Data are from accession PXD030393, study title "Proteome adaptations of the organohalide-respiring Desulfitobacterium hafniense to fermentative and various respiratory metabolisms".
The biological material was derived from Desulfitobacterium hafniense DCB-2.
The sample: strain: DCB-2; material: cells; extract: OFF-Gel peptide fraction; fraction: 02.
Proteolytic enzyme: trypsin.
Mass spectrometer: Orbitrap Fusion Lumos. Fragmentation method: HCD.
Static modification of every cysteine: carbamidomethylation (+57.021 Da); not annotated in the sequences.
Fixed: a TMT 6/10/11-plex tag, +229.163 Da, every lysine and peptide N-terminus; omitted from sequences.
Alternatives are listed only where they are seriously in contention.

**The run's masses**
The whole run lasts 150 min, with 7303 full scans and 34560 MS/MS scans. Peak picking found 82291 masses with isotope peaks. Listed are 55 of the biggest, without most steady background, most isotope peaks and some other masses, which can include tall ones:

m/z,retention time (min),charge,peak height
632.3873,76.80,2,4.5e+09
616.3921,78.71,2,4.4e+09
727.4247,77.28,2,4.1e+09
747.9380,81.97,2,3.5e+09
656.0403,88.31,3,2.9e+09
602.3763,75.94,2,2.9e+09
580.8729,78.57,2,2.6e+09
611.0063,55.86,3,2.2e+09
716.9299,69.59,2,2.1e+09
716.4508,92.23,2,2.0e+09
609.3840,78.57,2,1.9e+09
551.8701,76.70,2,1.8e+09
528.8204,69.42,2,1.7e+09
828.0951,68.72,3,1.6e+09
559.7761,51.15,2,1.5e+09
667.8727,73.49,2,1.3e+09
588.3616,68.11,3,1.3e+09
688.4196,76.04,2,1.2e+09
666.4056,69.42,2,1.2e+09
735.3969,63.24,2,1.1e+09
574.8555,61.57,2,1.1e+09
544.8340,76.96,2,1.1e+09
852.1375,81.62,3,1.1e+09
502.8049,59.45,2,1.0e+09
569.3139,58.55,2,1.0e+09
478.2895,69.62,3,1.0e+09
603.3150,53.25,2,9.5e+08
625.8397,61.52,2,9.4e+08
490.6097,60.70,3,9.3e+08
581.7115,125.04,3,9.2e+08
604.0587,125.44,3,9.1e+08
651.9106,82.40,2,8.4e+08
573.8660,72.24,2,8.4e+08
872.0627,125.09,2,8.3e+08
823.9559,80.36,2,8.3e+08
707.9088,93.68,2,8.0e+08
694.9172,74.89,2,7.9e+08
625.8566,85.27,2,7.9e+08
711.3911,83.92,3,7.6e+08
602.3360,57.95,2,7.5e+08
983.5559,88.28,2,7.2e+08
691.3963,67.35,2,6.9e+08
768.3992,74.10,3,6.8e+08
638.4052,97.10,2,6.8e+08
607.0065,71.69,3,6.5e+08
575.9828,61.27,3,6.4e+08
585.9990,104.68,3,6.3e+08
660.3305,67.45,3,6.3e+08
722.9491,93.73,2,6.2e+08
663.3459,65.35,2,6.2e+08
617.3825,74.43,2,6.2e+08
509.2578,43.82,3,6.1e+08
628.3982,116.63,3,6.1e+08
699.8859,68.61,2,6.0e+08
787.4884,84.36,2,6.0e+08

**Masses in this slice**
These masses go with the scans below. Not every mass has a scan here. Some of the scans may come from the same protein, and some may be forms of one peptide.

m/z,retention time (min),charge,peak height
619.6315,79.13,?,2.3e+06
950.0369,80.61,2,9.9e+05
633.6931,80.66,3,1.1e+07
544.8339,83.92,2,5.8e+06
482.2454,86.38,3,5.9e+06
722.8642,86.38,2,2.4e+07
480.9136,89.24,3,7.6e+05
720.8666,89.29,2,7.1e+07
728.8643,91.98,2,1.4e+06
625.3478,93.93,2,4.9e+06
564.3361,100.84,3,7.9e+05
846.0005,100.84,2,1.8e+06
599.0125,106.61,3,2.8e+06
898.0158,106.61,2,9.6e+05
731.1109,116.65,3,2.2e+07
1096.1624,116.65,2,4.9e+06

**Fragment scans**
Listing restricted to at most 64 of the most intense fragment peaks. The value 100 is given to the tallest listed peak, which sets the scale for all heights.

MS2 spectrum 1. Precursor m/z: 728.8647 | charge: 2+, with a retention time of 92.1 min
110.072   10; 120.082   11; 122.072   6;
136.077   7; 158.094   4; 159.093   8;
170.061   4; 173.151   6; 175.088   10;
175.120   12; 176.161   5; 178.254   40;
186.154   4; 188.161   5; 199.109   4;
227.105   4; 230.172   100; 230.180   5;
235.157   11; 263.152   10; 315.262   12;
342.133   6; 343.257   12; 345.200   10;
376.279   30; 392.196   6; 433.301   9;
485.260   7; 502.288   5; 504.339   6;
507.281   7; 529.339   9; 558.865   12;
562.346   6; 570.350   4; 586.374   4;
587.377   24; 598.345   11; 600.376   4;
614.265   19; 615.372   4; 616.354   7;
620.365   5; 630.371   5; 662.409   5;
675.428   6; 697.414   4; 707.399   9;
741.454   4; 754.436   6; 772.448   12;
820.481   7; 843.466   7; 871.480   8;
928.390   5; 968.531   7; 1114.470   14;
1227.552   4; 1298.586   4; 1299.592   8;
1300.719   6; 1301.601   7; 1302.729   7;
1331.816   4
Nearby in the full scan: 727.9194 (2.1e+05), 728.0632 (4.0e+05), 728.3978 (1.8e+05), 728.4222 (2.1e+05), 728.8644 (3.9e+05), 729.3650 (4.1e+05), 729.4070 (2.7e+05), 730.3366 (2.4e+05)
What each peak is: y1 +R = 175.12, y4 +FM(diox)E = 614.27, y8 = 928.39, y9 +W = 1114.47, b1 +I = 343.26, b2 +W = 529.34, b3 +A = 600.38, b6 +GAD = 843.47, y1-NH3 = 158.09, a1 = 315.26, imm. F = 120.08, imm. W = 159.09, tag ion = 230.17
Top candidate: IWAGADFM(diox)ER
Conf.: 85%
Source protein: NADH-quinone oxidoreductase subunit C (nuoC, B8FRK5)

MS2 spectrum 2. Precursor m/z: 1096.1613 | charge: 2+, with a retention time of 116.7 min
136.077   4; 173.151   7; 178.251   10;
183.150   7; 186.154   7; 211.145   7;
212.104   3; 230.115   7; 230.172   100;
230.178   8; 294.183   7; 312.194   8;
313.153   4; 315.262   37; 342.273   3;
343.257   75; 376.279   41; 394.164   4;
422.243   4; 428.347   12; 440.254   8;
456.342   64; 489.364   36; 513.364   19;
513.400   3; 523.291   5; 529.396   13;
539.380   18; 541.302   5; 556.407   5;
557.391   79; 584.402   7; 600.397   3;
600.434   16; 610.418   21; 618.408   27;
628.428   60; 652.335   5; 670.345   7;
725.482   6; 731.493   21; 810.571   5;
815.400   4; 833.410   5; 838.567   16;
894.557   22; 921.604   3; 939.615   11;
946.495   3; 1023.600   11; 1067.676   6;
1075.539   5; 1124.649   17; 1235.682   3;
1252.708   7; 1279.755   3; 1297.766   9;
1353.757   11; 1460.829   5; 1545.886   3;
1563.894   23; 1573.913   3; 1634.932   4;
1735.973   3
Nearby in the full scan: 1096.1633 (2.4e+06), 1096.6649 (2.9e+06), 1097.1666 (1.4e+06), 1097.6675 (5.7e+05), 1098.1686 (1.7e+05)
What each peak is: y1 +K = 376.28, y2 +L = 489.36, y3 +E = 618.41, y4 +L = 731.49, y5 +Y = 894.56, y6 +E = 1023.60, y7 +T = 1124.65, y8 +Q = 1252.71, y9 +T = 1353.76, y11 +PL = 1563.89, y12 +A = 1634.93, y13 +T = 1735.97, b1 +L = 343.26, b2 +L = 456.34, b3 +T = 557.39, b4 +A = 628.43, b5 +P = 725.48, b6 +L = 838.57, b7 +T = 939.62, b8 +Q = 1067.68, b10 +TE = 1297.77, b11 +Y = 1460.83, b12 +L = 1573.91, y3-H2O = 600.40, y8-NH3 = 1235.68, y11-H2O = 1545.89, b3-H2O = 539.38, b4-H2O = 610.42, b7-H2O = 921.60, b10-H2O = 1279.76, a1 = 315.26, a2 = 428.35, a3 = 529.40, a4 = 600.43, a6 = 810.57, PL-CO internal = 183.15, PL internal = 211.15, TQ-H2O internal = 212.10, TQ internal = 230.12, PLT-H2O internal = 294.18, PLT internal = 312.19, TEY internal = 394.16, PLTQ internal = 440.25, PLTQT internal = 541.30, PLTQTE internal = 670.35, imm. Y = 136.08, tag ion = 230.17
Top candidate: LLTAPLTQTEYLELK
Conf.: 99%
Source protein: Methyl-accepting chemotaxis sensory transducer (Dhaf_1610, B8FPD3)

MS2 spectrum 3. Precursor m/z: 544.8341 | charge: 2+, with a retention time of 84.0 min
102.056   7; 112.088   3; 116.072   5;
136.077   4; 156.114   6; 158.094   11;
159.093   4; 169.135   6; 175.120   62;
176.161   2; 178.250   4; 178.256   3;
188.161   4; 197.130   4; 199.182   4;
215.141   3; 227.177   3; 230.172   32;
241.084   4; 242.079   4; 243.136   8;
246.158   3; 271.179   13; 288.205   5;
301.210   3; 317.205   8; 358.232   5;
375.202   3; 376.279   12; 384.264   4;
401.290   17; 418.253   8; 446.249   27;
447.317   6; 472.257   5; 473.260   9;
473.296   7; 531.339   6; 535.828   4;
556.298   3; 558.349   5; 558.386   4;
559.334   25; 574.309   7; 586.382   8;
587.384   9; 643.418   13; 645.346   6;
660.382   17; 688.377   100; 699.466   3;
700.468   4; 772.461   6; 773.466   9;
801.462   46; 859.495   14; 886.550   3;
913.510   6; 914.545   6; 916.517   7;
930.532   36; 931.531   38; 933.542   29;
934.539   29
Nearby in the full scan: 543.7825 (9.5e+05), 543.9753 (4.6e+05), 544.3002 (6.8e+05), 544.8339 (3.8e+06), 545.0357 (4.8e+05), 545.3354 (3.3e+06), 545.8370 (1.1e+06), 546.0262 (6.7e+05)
What each peak is: y1 +R = 175.12, y2 +L = 288.21, y3 +L = 401.29, y5 +LE = 643.42, y6 +E = 772.46, b1 +S = 317.21, b2 +E = 446.25, b3 +L = 559.33, b4 +E = 688.38, b5 +L = 801.46, b6 +L = 914.55, y1-NH3 = 158.09, y2-NH3 = 271.18, y3-NH3 = 384.26, a2 = 418.25, a3 = 531.34, a4 = 660.38, a5 = 773.47, a6 = 886.55, precursor-H2O^2 = 535.83, LL-CO internal = 199.18, EL-CO internal = 215.14, LL internal = 227.18, EL internal = 243.14, imm. E = 102.06, imm. R-NH3 = 112.09, tag ion = 230.17
Top candidate: SELELLR
Conf.: 99%
Source protein: Antitoxin (Dhaf_1690, B8FPS2)

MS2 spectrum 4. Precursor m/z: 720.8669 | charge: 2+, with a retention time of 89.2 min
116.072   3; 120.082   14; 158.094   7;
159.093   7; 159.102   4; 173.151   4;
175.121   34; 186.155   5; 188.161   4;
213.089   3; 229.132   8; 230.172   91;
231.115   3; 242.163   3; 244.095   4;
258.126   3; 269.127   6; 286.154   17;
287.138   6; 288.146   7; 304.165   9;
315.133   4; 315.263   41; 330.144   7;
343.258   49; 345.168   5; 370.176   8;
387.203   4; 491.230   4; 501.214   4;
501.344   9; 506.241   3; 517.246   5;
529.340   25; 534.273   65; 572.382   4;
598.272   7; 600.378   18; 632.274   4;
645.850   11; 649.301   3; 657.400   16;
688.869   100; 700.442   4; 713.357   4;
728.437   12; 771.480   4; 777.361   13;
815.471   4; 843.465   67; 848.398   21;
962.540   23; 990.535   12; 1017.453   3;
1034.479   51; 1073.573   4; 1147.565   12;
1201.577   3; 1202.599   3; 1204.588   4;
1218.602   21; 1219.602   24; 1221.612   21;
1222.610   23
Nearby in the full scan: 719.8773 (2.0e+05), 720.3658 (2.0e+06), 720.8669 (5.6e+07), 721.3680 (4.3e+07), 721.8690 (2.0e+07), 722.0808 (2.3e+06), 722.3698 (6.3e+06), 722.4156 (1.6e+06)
Compared with scan 1, this peptide measures about 16.00 Da lighter. Recurring here: that scan's b1, b2, b3, b6 and y1. Shifted by that mass: that scan's y4 to 598.27.
What each peak is: y1 +R = 175.12, y2 +E = 304.17, y4 +FM(ox) = 598.27, b1 +I = 343.26, b2 +W = 529.34, b3 +A = 600.38, b4 +G = 657.40, b5 +A = 728.44, b6 +D = 843.47, b7 +F = 990.54, y1-NH3 = 158.09, y2-H2O = 286.15, y2-NH3 = 287.14, y3-CH4SO = 387.20, y4-CH4SO = 534.27, y5-CH4SO = 649.30, y7-CH4SO = 777.36, y8-CH4SO = 848.40, y9-CH4SO = 1034.48, b8-CH4SO = 1073.57, a1 = 315.26, a2 = 501.34, a3 = 572.38, a5 = 700.44, a6 = 815.47, a7 = 962.54, precursor-CH4SO^2 = 688.87, GAD internal = 244.10, AGAD internal = 315.13, imm. F = 120.08, imm. W = 159.09, tag ion = 230.17
Top candidate: IWAGADFM(ox)ER
Conf.: 99%
Source protein: NADH-quinone oxidoreductase subunit C (nuoC, B8FRK5)

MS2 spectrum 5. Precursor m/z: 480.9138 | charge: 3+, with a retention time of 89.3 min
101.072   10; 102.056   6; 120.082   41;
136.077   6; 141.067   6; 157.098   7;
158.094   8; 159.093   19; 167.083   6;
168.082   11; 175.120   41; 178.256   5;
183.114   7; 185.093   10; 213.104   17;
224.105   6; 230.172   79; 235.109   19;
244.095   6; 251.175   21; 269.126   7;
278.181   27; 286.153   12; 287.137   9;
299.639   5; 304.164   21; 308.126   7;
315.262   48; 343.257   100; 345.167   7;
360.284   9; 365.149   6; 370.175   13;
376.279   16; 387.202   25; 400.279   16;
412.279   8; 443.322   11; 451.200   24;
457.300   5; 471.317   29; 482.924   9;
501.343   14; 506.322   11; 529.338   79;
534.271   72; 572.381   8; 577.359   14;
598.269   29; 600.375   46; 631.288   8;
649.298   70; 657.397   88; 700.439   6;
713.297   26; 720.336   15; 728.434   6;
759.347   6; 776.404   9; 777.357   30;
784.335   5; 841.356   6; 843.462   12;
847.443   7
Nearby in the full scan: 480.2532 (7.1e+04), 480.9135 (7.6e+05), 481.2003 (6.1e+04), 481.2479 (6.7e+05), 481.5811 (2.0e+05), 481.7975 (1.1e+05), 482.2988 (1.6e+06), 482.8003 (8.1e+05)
The same neutral mass as scan 4, in a different charge state and at about the same time. Shared peaks include that scan's b2, b3, b4, b5, b6, y1, y2 and y4.
What each peak is: y1 +R = 175.12, y2 +E = 304.16, y3 +M(ox) = 451.20, y4 +F = 598.27, y4^2 = 299.64, y5 +D = 713.30, y6 +A = 784.34, y7 +G = 841.36, b1 +I = 343.26, b2 +W = 529.34, b3 +A = 600.38, b4 +G = 657.40, b5 +A = 728.43, b6 +D = 843.46, y1-NH3 = 158.09, y2-H2O = 286.15, y2-NH3 = 287.14, y3-CH4SO = 387.20, y4-CH4SO = 534.27, y5-CH4SO = 649.30, y6-CH4SO = 720.34, y7-CH4SO = 777.36, a1 = 315.26, a2 = 501.34, a3 = 572.38, a5 = 700.44, GAD internal = 244.10, imm. E = 102.06, imm. F = 120.08, imm. W = 159.09, tag ion = 230.17
Top candidate: IWAGADFM(ox)ER
Conf.: 99%
Source protein: NADH-quinone oxidoreductase subunit C (nuoC, B8FRK5)

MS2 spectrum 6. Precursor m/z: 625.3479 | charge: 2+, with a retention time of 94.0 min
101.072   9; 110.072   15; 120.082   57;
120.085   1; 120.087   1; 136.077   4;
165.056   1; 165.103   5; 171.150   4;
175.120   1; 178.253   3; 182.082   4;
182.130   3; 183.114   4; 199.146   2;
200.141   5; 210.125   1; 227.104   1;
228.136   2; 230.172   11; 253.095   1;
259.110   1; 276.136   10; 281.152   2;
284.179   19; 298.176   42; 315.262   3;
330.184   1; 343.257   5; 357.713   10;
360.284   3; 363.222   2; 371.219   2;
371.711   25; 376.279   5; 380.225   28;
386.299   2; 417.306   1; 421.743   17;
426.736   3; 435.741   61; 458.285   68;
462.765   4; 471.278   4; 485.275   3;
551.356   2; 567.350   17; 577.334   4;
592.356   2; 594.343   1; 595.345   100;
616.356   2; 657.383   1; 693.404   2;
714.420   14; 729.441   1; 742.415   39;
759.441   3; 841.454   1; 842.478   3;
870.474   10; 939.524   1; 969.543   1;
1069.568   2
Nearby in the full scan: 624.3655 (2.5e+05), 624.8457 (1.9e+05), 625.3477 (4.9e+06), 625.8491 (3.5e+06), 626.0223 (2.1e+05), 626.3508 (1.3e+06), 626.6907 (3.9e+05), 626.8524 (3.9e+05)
What each peak is: y1 +Y = 182.08, y2 +V = 281.15, y3 +V = 380.23, b1 +L = 343.26, b2 +D = 458.29, b3 +H = 595.35, b4 +F = 742.42, b4^2 = 371.71, b5 +Q = 870.47, b5^2 = 435.74, b6 +V = 969.54, b6^2 = 485.28, b3-H2O = 577.33, b5-H2O^2 = 426.74, a1 = 315.26, a3 = 567.35, a4 = 714.42, a5 = 842.48, VV-CO internal = 171.15, VV internal = 199.15, QV-CO internal = 200.14, QV internal = 228.14, DH internal = 253.10, FQ internal = 276.14, imm. Q = 101.07, imm. H = 110.07, imm. F = 120.08, imm. Y = 136.08, tag ion = 230.17
Top candidate: LDHFQVVY
Conf.: 99%
Source protein: NADH-quinone oxidoreductase subunit C (nuoC, B8FRK5)

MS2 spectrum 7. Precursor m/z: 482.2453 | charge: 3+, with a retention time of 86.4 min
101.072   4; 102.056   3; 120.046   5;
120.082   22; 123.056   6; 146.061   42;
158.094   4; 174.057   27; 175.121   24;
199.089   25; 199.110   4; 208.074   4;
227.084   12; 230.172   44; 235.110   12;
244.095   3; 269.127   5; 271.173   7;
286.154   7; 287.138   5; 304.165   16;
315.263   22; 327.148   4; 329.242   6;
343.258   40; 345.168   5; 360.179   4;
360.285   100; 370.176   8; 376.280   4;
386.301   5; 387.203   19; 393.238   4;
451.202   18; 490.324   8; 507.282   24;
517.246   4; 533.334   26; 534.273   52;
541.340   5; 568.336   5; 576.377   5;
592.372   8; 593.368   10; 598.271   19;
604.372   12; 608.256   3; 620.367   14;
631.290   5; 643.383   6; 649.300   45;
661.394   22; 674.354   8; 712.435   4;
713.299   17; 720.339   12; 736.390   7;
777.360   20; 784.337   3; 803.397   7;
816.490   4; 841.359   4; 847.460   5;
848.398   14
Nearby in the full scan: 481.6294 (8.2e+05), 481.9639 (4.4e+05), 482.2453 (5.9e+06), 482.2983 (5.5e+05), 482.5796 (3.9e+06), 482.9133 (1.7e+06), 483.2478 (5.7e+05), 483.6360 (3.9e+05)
Relative to scan 5, the neutral mass is about 3.99 Da heavier. Shared peaks include that scan's b1, y1, y2, y3, y4, y5, y6 and y7. Moved by the same mass: scan 5's b2 to 533.33, b3 to 604.37, b4 to 661.39, b6 to 847.46.
What each peak is: y1 +R = 175.12, y2 +E = 304.17, y3 +M(ox) = 451.20, y4 +F = 598.27, y5 +D = 713.30, y6 +A = 784.34, y7 +G = 841.36, b1 +I = 343.26, b2 +W(kyn) = 533.33, b3 +A = 604.37, b4 +G = 661.39, b6 +AD = 847.46, y1-NH3 = 158.09, y2-H2O = 286.15, y2-NH3 = 287.14, y3-CH4SO = 387.20, y4-CH4SO = 534.27, y5-CH4SO = 649.30, y6-CH4SO = 720.34, y7-CH4SO = 777.36, y8-CH4SO = 848.40, b4-H2O = 643.38, a1 = 315.26, a3 = 576.38, GAD internal = 244.10, imm. E = 102.06, imm. F = 120.08, tag ion = 230.17
Top candidate: IW(kyn)AGADFM(ox)ER
Conf.: 90%
Source protein: NADH-quinone oxidoreductase subunit C (nuoC, B8FRK5)

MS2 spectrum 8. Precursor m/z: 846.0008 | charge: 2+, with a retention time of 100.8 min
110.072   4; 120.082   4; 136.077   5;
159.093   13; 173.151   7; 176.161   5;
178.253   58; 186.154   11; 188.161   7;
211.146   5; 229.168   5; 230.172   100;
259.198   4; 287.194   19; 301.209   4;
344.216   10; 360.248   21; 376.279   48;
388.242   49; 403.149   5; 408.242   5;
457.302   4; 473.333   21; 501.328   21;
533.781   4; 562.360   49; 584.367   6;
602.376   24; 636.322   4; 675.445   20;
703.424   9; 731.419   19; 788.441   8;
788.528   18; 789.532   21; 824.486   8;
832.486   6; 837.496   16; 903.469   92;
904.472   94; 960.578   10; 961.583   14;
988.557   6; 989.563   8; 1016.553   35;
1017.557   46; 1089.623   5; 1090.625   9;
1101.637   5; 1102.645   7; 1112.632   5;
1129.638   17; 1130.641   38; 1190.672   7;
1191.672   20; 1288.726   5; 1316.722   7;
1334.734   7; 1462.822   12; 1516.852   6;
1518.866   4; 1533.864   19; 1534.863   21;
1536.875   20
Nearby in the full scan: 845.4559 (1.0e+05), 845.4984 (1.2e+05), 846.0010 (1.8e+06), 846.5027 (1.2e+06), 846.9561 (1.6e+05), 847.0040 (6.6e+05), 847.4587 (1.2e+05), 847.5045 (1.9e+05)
What each peak is: y1 +K = 376.28, y2 +W = 562.36, y3 +L = 675.45, y4 +L = 788.53, y6 +GD = 960.58, y7 +E = 1089.62, y8 +T = 1190.67, b1 +G = 287.19, b2 +T = 388.24, b3 +I = 501.33, b4 +T = 602.38, b5 +E = 731.42, b6 +G = 788.44, b7 +D = 903.47, b8 +L = 1016.55, b9 +L = 1129.64, b4-H2O = 584.37, a1 = 259.20, a2 = 360.25, a3 = 473.33, a5 = 703.42, a8 = 988.56, a9 = 1101.64, TEGD internal = 403.15, imm. W = 159.09, tag ion = 230.17, b7 13C = 904.47, a9 13C = 1102.65
Top candidate: GTITEGDLLWK
Conf.: 99%
Source protein: CBS domain containing protein (Dhaf_3340, B8G2K8)

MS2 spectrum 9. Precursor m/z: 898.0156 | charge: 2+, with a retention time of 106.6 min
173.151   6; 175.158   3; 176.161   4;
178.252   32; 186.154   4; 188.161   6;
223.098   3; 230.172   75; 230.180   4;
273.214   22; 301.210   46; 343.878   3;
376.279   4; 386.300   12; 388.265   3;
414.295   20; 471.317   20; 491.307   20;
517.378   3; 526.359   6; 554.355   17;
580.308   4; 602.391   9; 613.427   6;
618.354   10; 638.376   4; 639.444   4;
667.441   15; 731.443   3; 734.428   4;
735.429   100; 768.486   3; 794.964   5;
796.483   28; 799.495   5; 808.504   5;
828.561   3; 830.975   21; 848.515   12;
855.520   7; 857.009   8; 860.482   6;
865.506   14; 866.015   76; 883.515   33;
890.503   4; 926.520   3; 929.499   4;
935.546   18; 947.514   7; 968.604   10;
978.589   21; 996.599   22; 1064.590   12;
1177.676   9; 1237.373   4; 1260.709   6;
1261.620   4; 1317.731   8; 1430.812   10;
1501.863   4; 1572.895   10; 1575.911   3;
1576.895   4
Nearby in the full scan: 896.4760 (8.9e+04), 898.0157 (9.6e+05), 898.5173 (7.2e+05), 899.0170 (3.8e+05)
What each peak is: y2 +KD = 491.31, y3 +F = 638.38, y4 +P = 735.43, y5 +L = 848.52, y6 +S = 935.55, y7 +E = 1064.59, y8 +L = 1177.68, b1 +A = 301.21, b2 +L = 414.30, b3 +G = 471.32, b4 +M(ox) = 618.35, b5 +L = 731.44, b6 +E = 860.48, b7 +S = 947.51, y9-CH4SO = 1260.71, y10-CH4SO = 1317.73, y11-CH4SO = 1430.81, b4-CH4SO = 554.36, b5-CH4SO = 667.44, b6-CH4SO = 796.48, b7-CH4SO = 883.52, b7-H2O = 929.50, b8-CH4SO = 996.60, a1 = 273.21, a2 = 386.30, precursor-CH4SO^2 = 866.02, PFK internal = 602.39, tag ion = 230.17
Top candidate: ALGM(ox)LESLPFKD
Conf.: 99%
Source protein: CBS domain containing protein (Dhaf_3340, B8G2K8)

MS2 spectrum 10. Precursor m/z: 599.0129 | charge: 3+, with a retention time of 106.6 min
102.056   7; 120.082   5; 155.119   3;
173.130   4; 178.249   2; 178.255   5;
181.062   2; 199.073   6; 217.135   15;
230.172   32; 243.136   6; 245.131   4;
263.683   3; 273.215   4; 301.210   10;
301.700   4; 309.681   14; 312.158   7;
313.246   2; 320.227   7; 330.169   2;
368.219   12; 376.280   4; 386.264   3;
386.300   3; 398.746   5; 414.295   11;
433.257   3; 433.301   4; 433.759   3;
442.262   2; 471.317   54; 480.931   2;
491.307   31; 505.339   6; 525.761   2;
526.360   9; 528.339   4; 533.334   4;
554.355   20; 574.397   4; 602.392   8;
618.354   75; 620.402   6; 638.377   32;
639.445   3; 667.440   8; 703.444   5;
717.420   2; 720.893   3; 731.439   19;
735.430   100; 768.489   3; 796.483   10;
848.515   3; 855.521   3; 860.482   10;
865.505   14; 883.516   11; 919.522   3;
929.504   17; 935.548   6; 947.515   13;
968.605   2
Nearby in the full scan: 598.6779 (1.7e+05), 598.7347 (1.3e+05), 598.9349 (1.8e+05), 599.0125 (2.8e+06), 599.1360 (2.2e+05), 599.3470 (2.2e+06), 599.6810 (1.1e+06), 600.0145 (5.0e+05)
Same neutral mass as scan 9, in a different charge state and at about the same time. Shared peaks include scan 9's b5, b6, b7, y2, y3, y4, y5 and y6.
What each peak is: y2 +KD = 491.31, y3 +F = 638.38, y4 +P = 735.43, y4^2 = 368.22, y5 +L = 848.52, y6 +S = 935.55, b1 +A = 301.21, b2 +L = 414.30, b3 +G = 471.32, b4 +M(ox) = 618.35, b5 +L = 731.44, b6 +E = 860.48, b7 +S = 947.52, y4-H2O = 717.42, b4-CH4SO = 554.36, b5-CH4SO = 667.44, b6-CH4SO = 796.48, b7-CH4SO = 883.52, b7-H2O = 929.50, a1 = 273.22, a2 = 386.30, a5 = 703.44, a7 = 919.52, PF-CO internal = 217.14, LE internal = 243.14, PF internal = 245.13, LES-H2O internal = 312.16, LES internal = 330.17, FK internal = 505.34, PFK internal = 602.39, imm. E = 102.06, imm. F = 120.08, tag ion = 230.17
Top candidate: ALGM(ox)LESLPFKD
Conf.: 99%
Source protein: CBS domain containing protein (Dhaf_3340, B8G2K8)

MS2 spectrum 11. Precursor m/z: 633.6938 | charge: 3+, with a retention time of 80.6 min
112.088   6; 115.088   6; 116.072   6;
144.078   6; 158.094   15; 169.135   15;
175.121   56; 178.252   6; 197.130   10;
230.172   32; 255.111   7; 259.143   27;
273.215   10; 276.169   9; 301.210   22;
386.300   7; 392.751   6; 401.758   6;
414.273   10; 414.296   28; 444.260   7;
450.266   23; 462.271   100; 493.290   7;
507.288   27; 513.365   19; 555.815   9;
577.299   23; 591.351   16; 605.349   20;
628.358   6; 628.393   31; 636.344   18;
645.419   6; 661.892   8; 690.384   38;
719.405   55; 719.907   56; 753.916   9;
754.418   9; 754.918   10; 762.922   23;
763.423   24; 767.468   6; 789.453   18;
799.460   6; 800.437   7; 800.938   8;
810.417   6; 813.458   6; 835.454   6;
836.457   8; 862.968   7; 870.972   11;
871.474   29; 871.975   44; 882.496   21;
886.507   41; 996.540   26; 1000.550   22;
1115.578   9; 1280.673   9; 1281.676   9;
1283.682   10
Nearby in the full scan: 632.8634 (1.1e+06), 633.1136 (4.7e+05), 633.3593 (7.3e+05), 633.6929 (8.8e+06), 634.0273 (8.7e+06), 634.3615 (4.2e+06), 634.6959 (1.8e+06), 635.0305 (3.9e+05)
What each peak is: y1 +R = 175.12, y2 +T = 276.17, y4 +SV = 462.27, y5 +D = 577.30, y6 +I = 690.38, y7 +V = 789.45, y8 +P = 886.51, y9 +N = 1000.55, y10 +D = 1115.58, y11^2 +R = 636.34, b1 +A = 301.21, b2 +I = 414.30, b3 +V = 513.37, b4 +D = 628.39, b5^2 +R = 392.75, b6^2 +D = 450.27, b7^2 +N = 507.29, b8^2 +P = 555.82, b9^2 +V = 605.35, b10^2 +I = 661.89, b11^2 +D = 719.41, b12^2 +S = 762.92, y1-NH3 = 158.09, y2-NH3 = 259.14, y4-H2O = 444.26, b5-NH3 = 767.47, b6-NH3 = 882.50, b7-NH3 = 996.54, b12-H2O^2 = 753.92, a1 = 273.22, a2 = 386.30, PV-CO internal = 169.14, PV internal = 197.13, imm. R-NH3 = 112.09, tag ion = 230.17, b11^2 13C = 719.91, b12-H2O^2 13C = 754.42, b12-H2O^2 13C2 = 754.92, b12^2 13C = 763.42
Top candidate: AIVDRDNPVIDSVTR
Conf.: 99%
Source protein: NADH-quinone oxidoreductase subunit C (nuoC, B8FRK5)

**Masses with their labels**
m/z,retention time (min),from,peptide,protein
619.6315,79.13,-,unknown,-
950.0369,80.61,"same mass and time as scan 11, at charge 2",AIVDRDNPVIDSVTR,nuoC
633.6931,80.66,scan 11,AIVDRDNPVIDSVTR,nuoC
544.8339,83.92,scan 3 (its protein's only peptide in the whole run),SELELLR,Antitoxin (B8FPS2) (rests on one peptide)
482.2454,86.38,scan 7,IW(kyn)AGADFM(ox)ER,nuoC
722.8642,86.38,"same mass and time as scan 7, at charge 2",IW(kyn)AGADFM(ox)ER,nuoC
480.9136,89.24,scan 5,IWAGADFM(ox)ER,nuoC
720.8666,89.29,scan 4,IWAGADFM(ox)ER,nuoC
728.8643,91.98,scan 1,IWAGADFM(diox)ER,nuoC
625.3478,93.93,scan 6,LDHFQVVY,nuoC
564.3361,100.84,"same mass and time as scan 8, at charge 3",GTITEGDLLWK,CBS domain containing protein (B8G2K8)
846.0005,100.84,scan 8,GTITEGDLLWK,CBS domain containing protein (B8G2K8)
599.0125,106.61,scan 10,ALGM(ox)LESLPFKD,CBS domain containing protein (B8G2K8)
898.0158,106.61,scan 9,ALGM(ox)LESLPFKD,CBS domain containing protein (B8G2K8)
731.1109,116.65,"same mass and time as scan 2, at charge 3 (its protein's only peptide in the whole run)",LLTAPLTQTEYLELK,Methyl-accepting chemotaxis sensory transducer (B8FPD3) (rests on one peptide)
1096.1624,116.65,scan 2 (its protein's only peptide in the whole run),LLTAPLTQTEYLELK,Methyl-accepting chemotaxis sensory transducer (B8FPD3) (rests on one peptide)

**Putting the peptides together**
- Scans 1, 4, 5, 6, 7 and 11: 3 peptides of NADH-quinone oxidoreductase subunit C (nuoC, B8FRK5). These scans cover residues 65-72 and 87-111 of its 163 residues.
- Scans 8, 9 and 10: 2 peptides of CBS domain containing protein (Dhaf_3340, B8G2K8). These scans cover residues 48-58 and 131-142 of its 142 residues.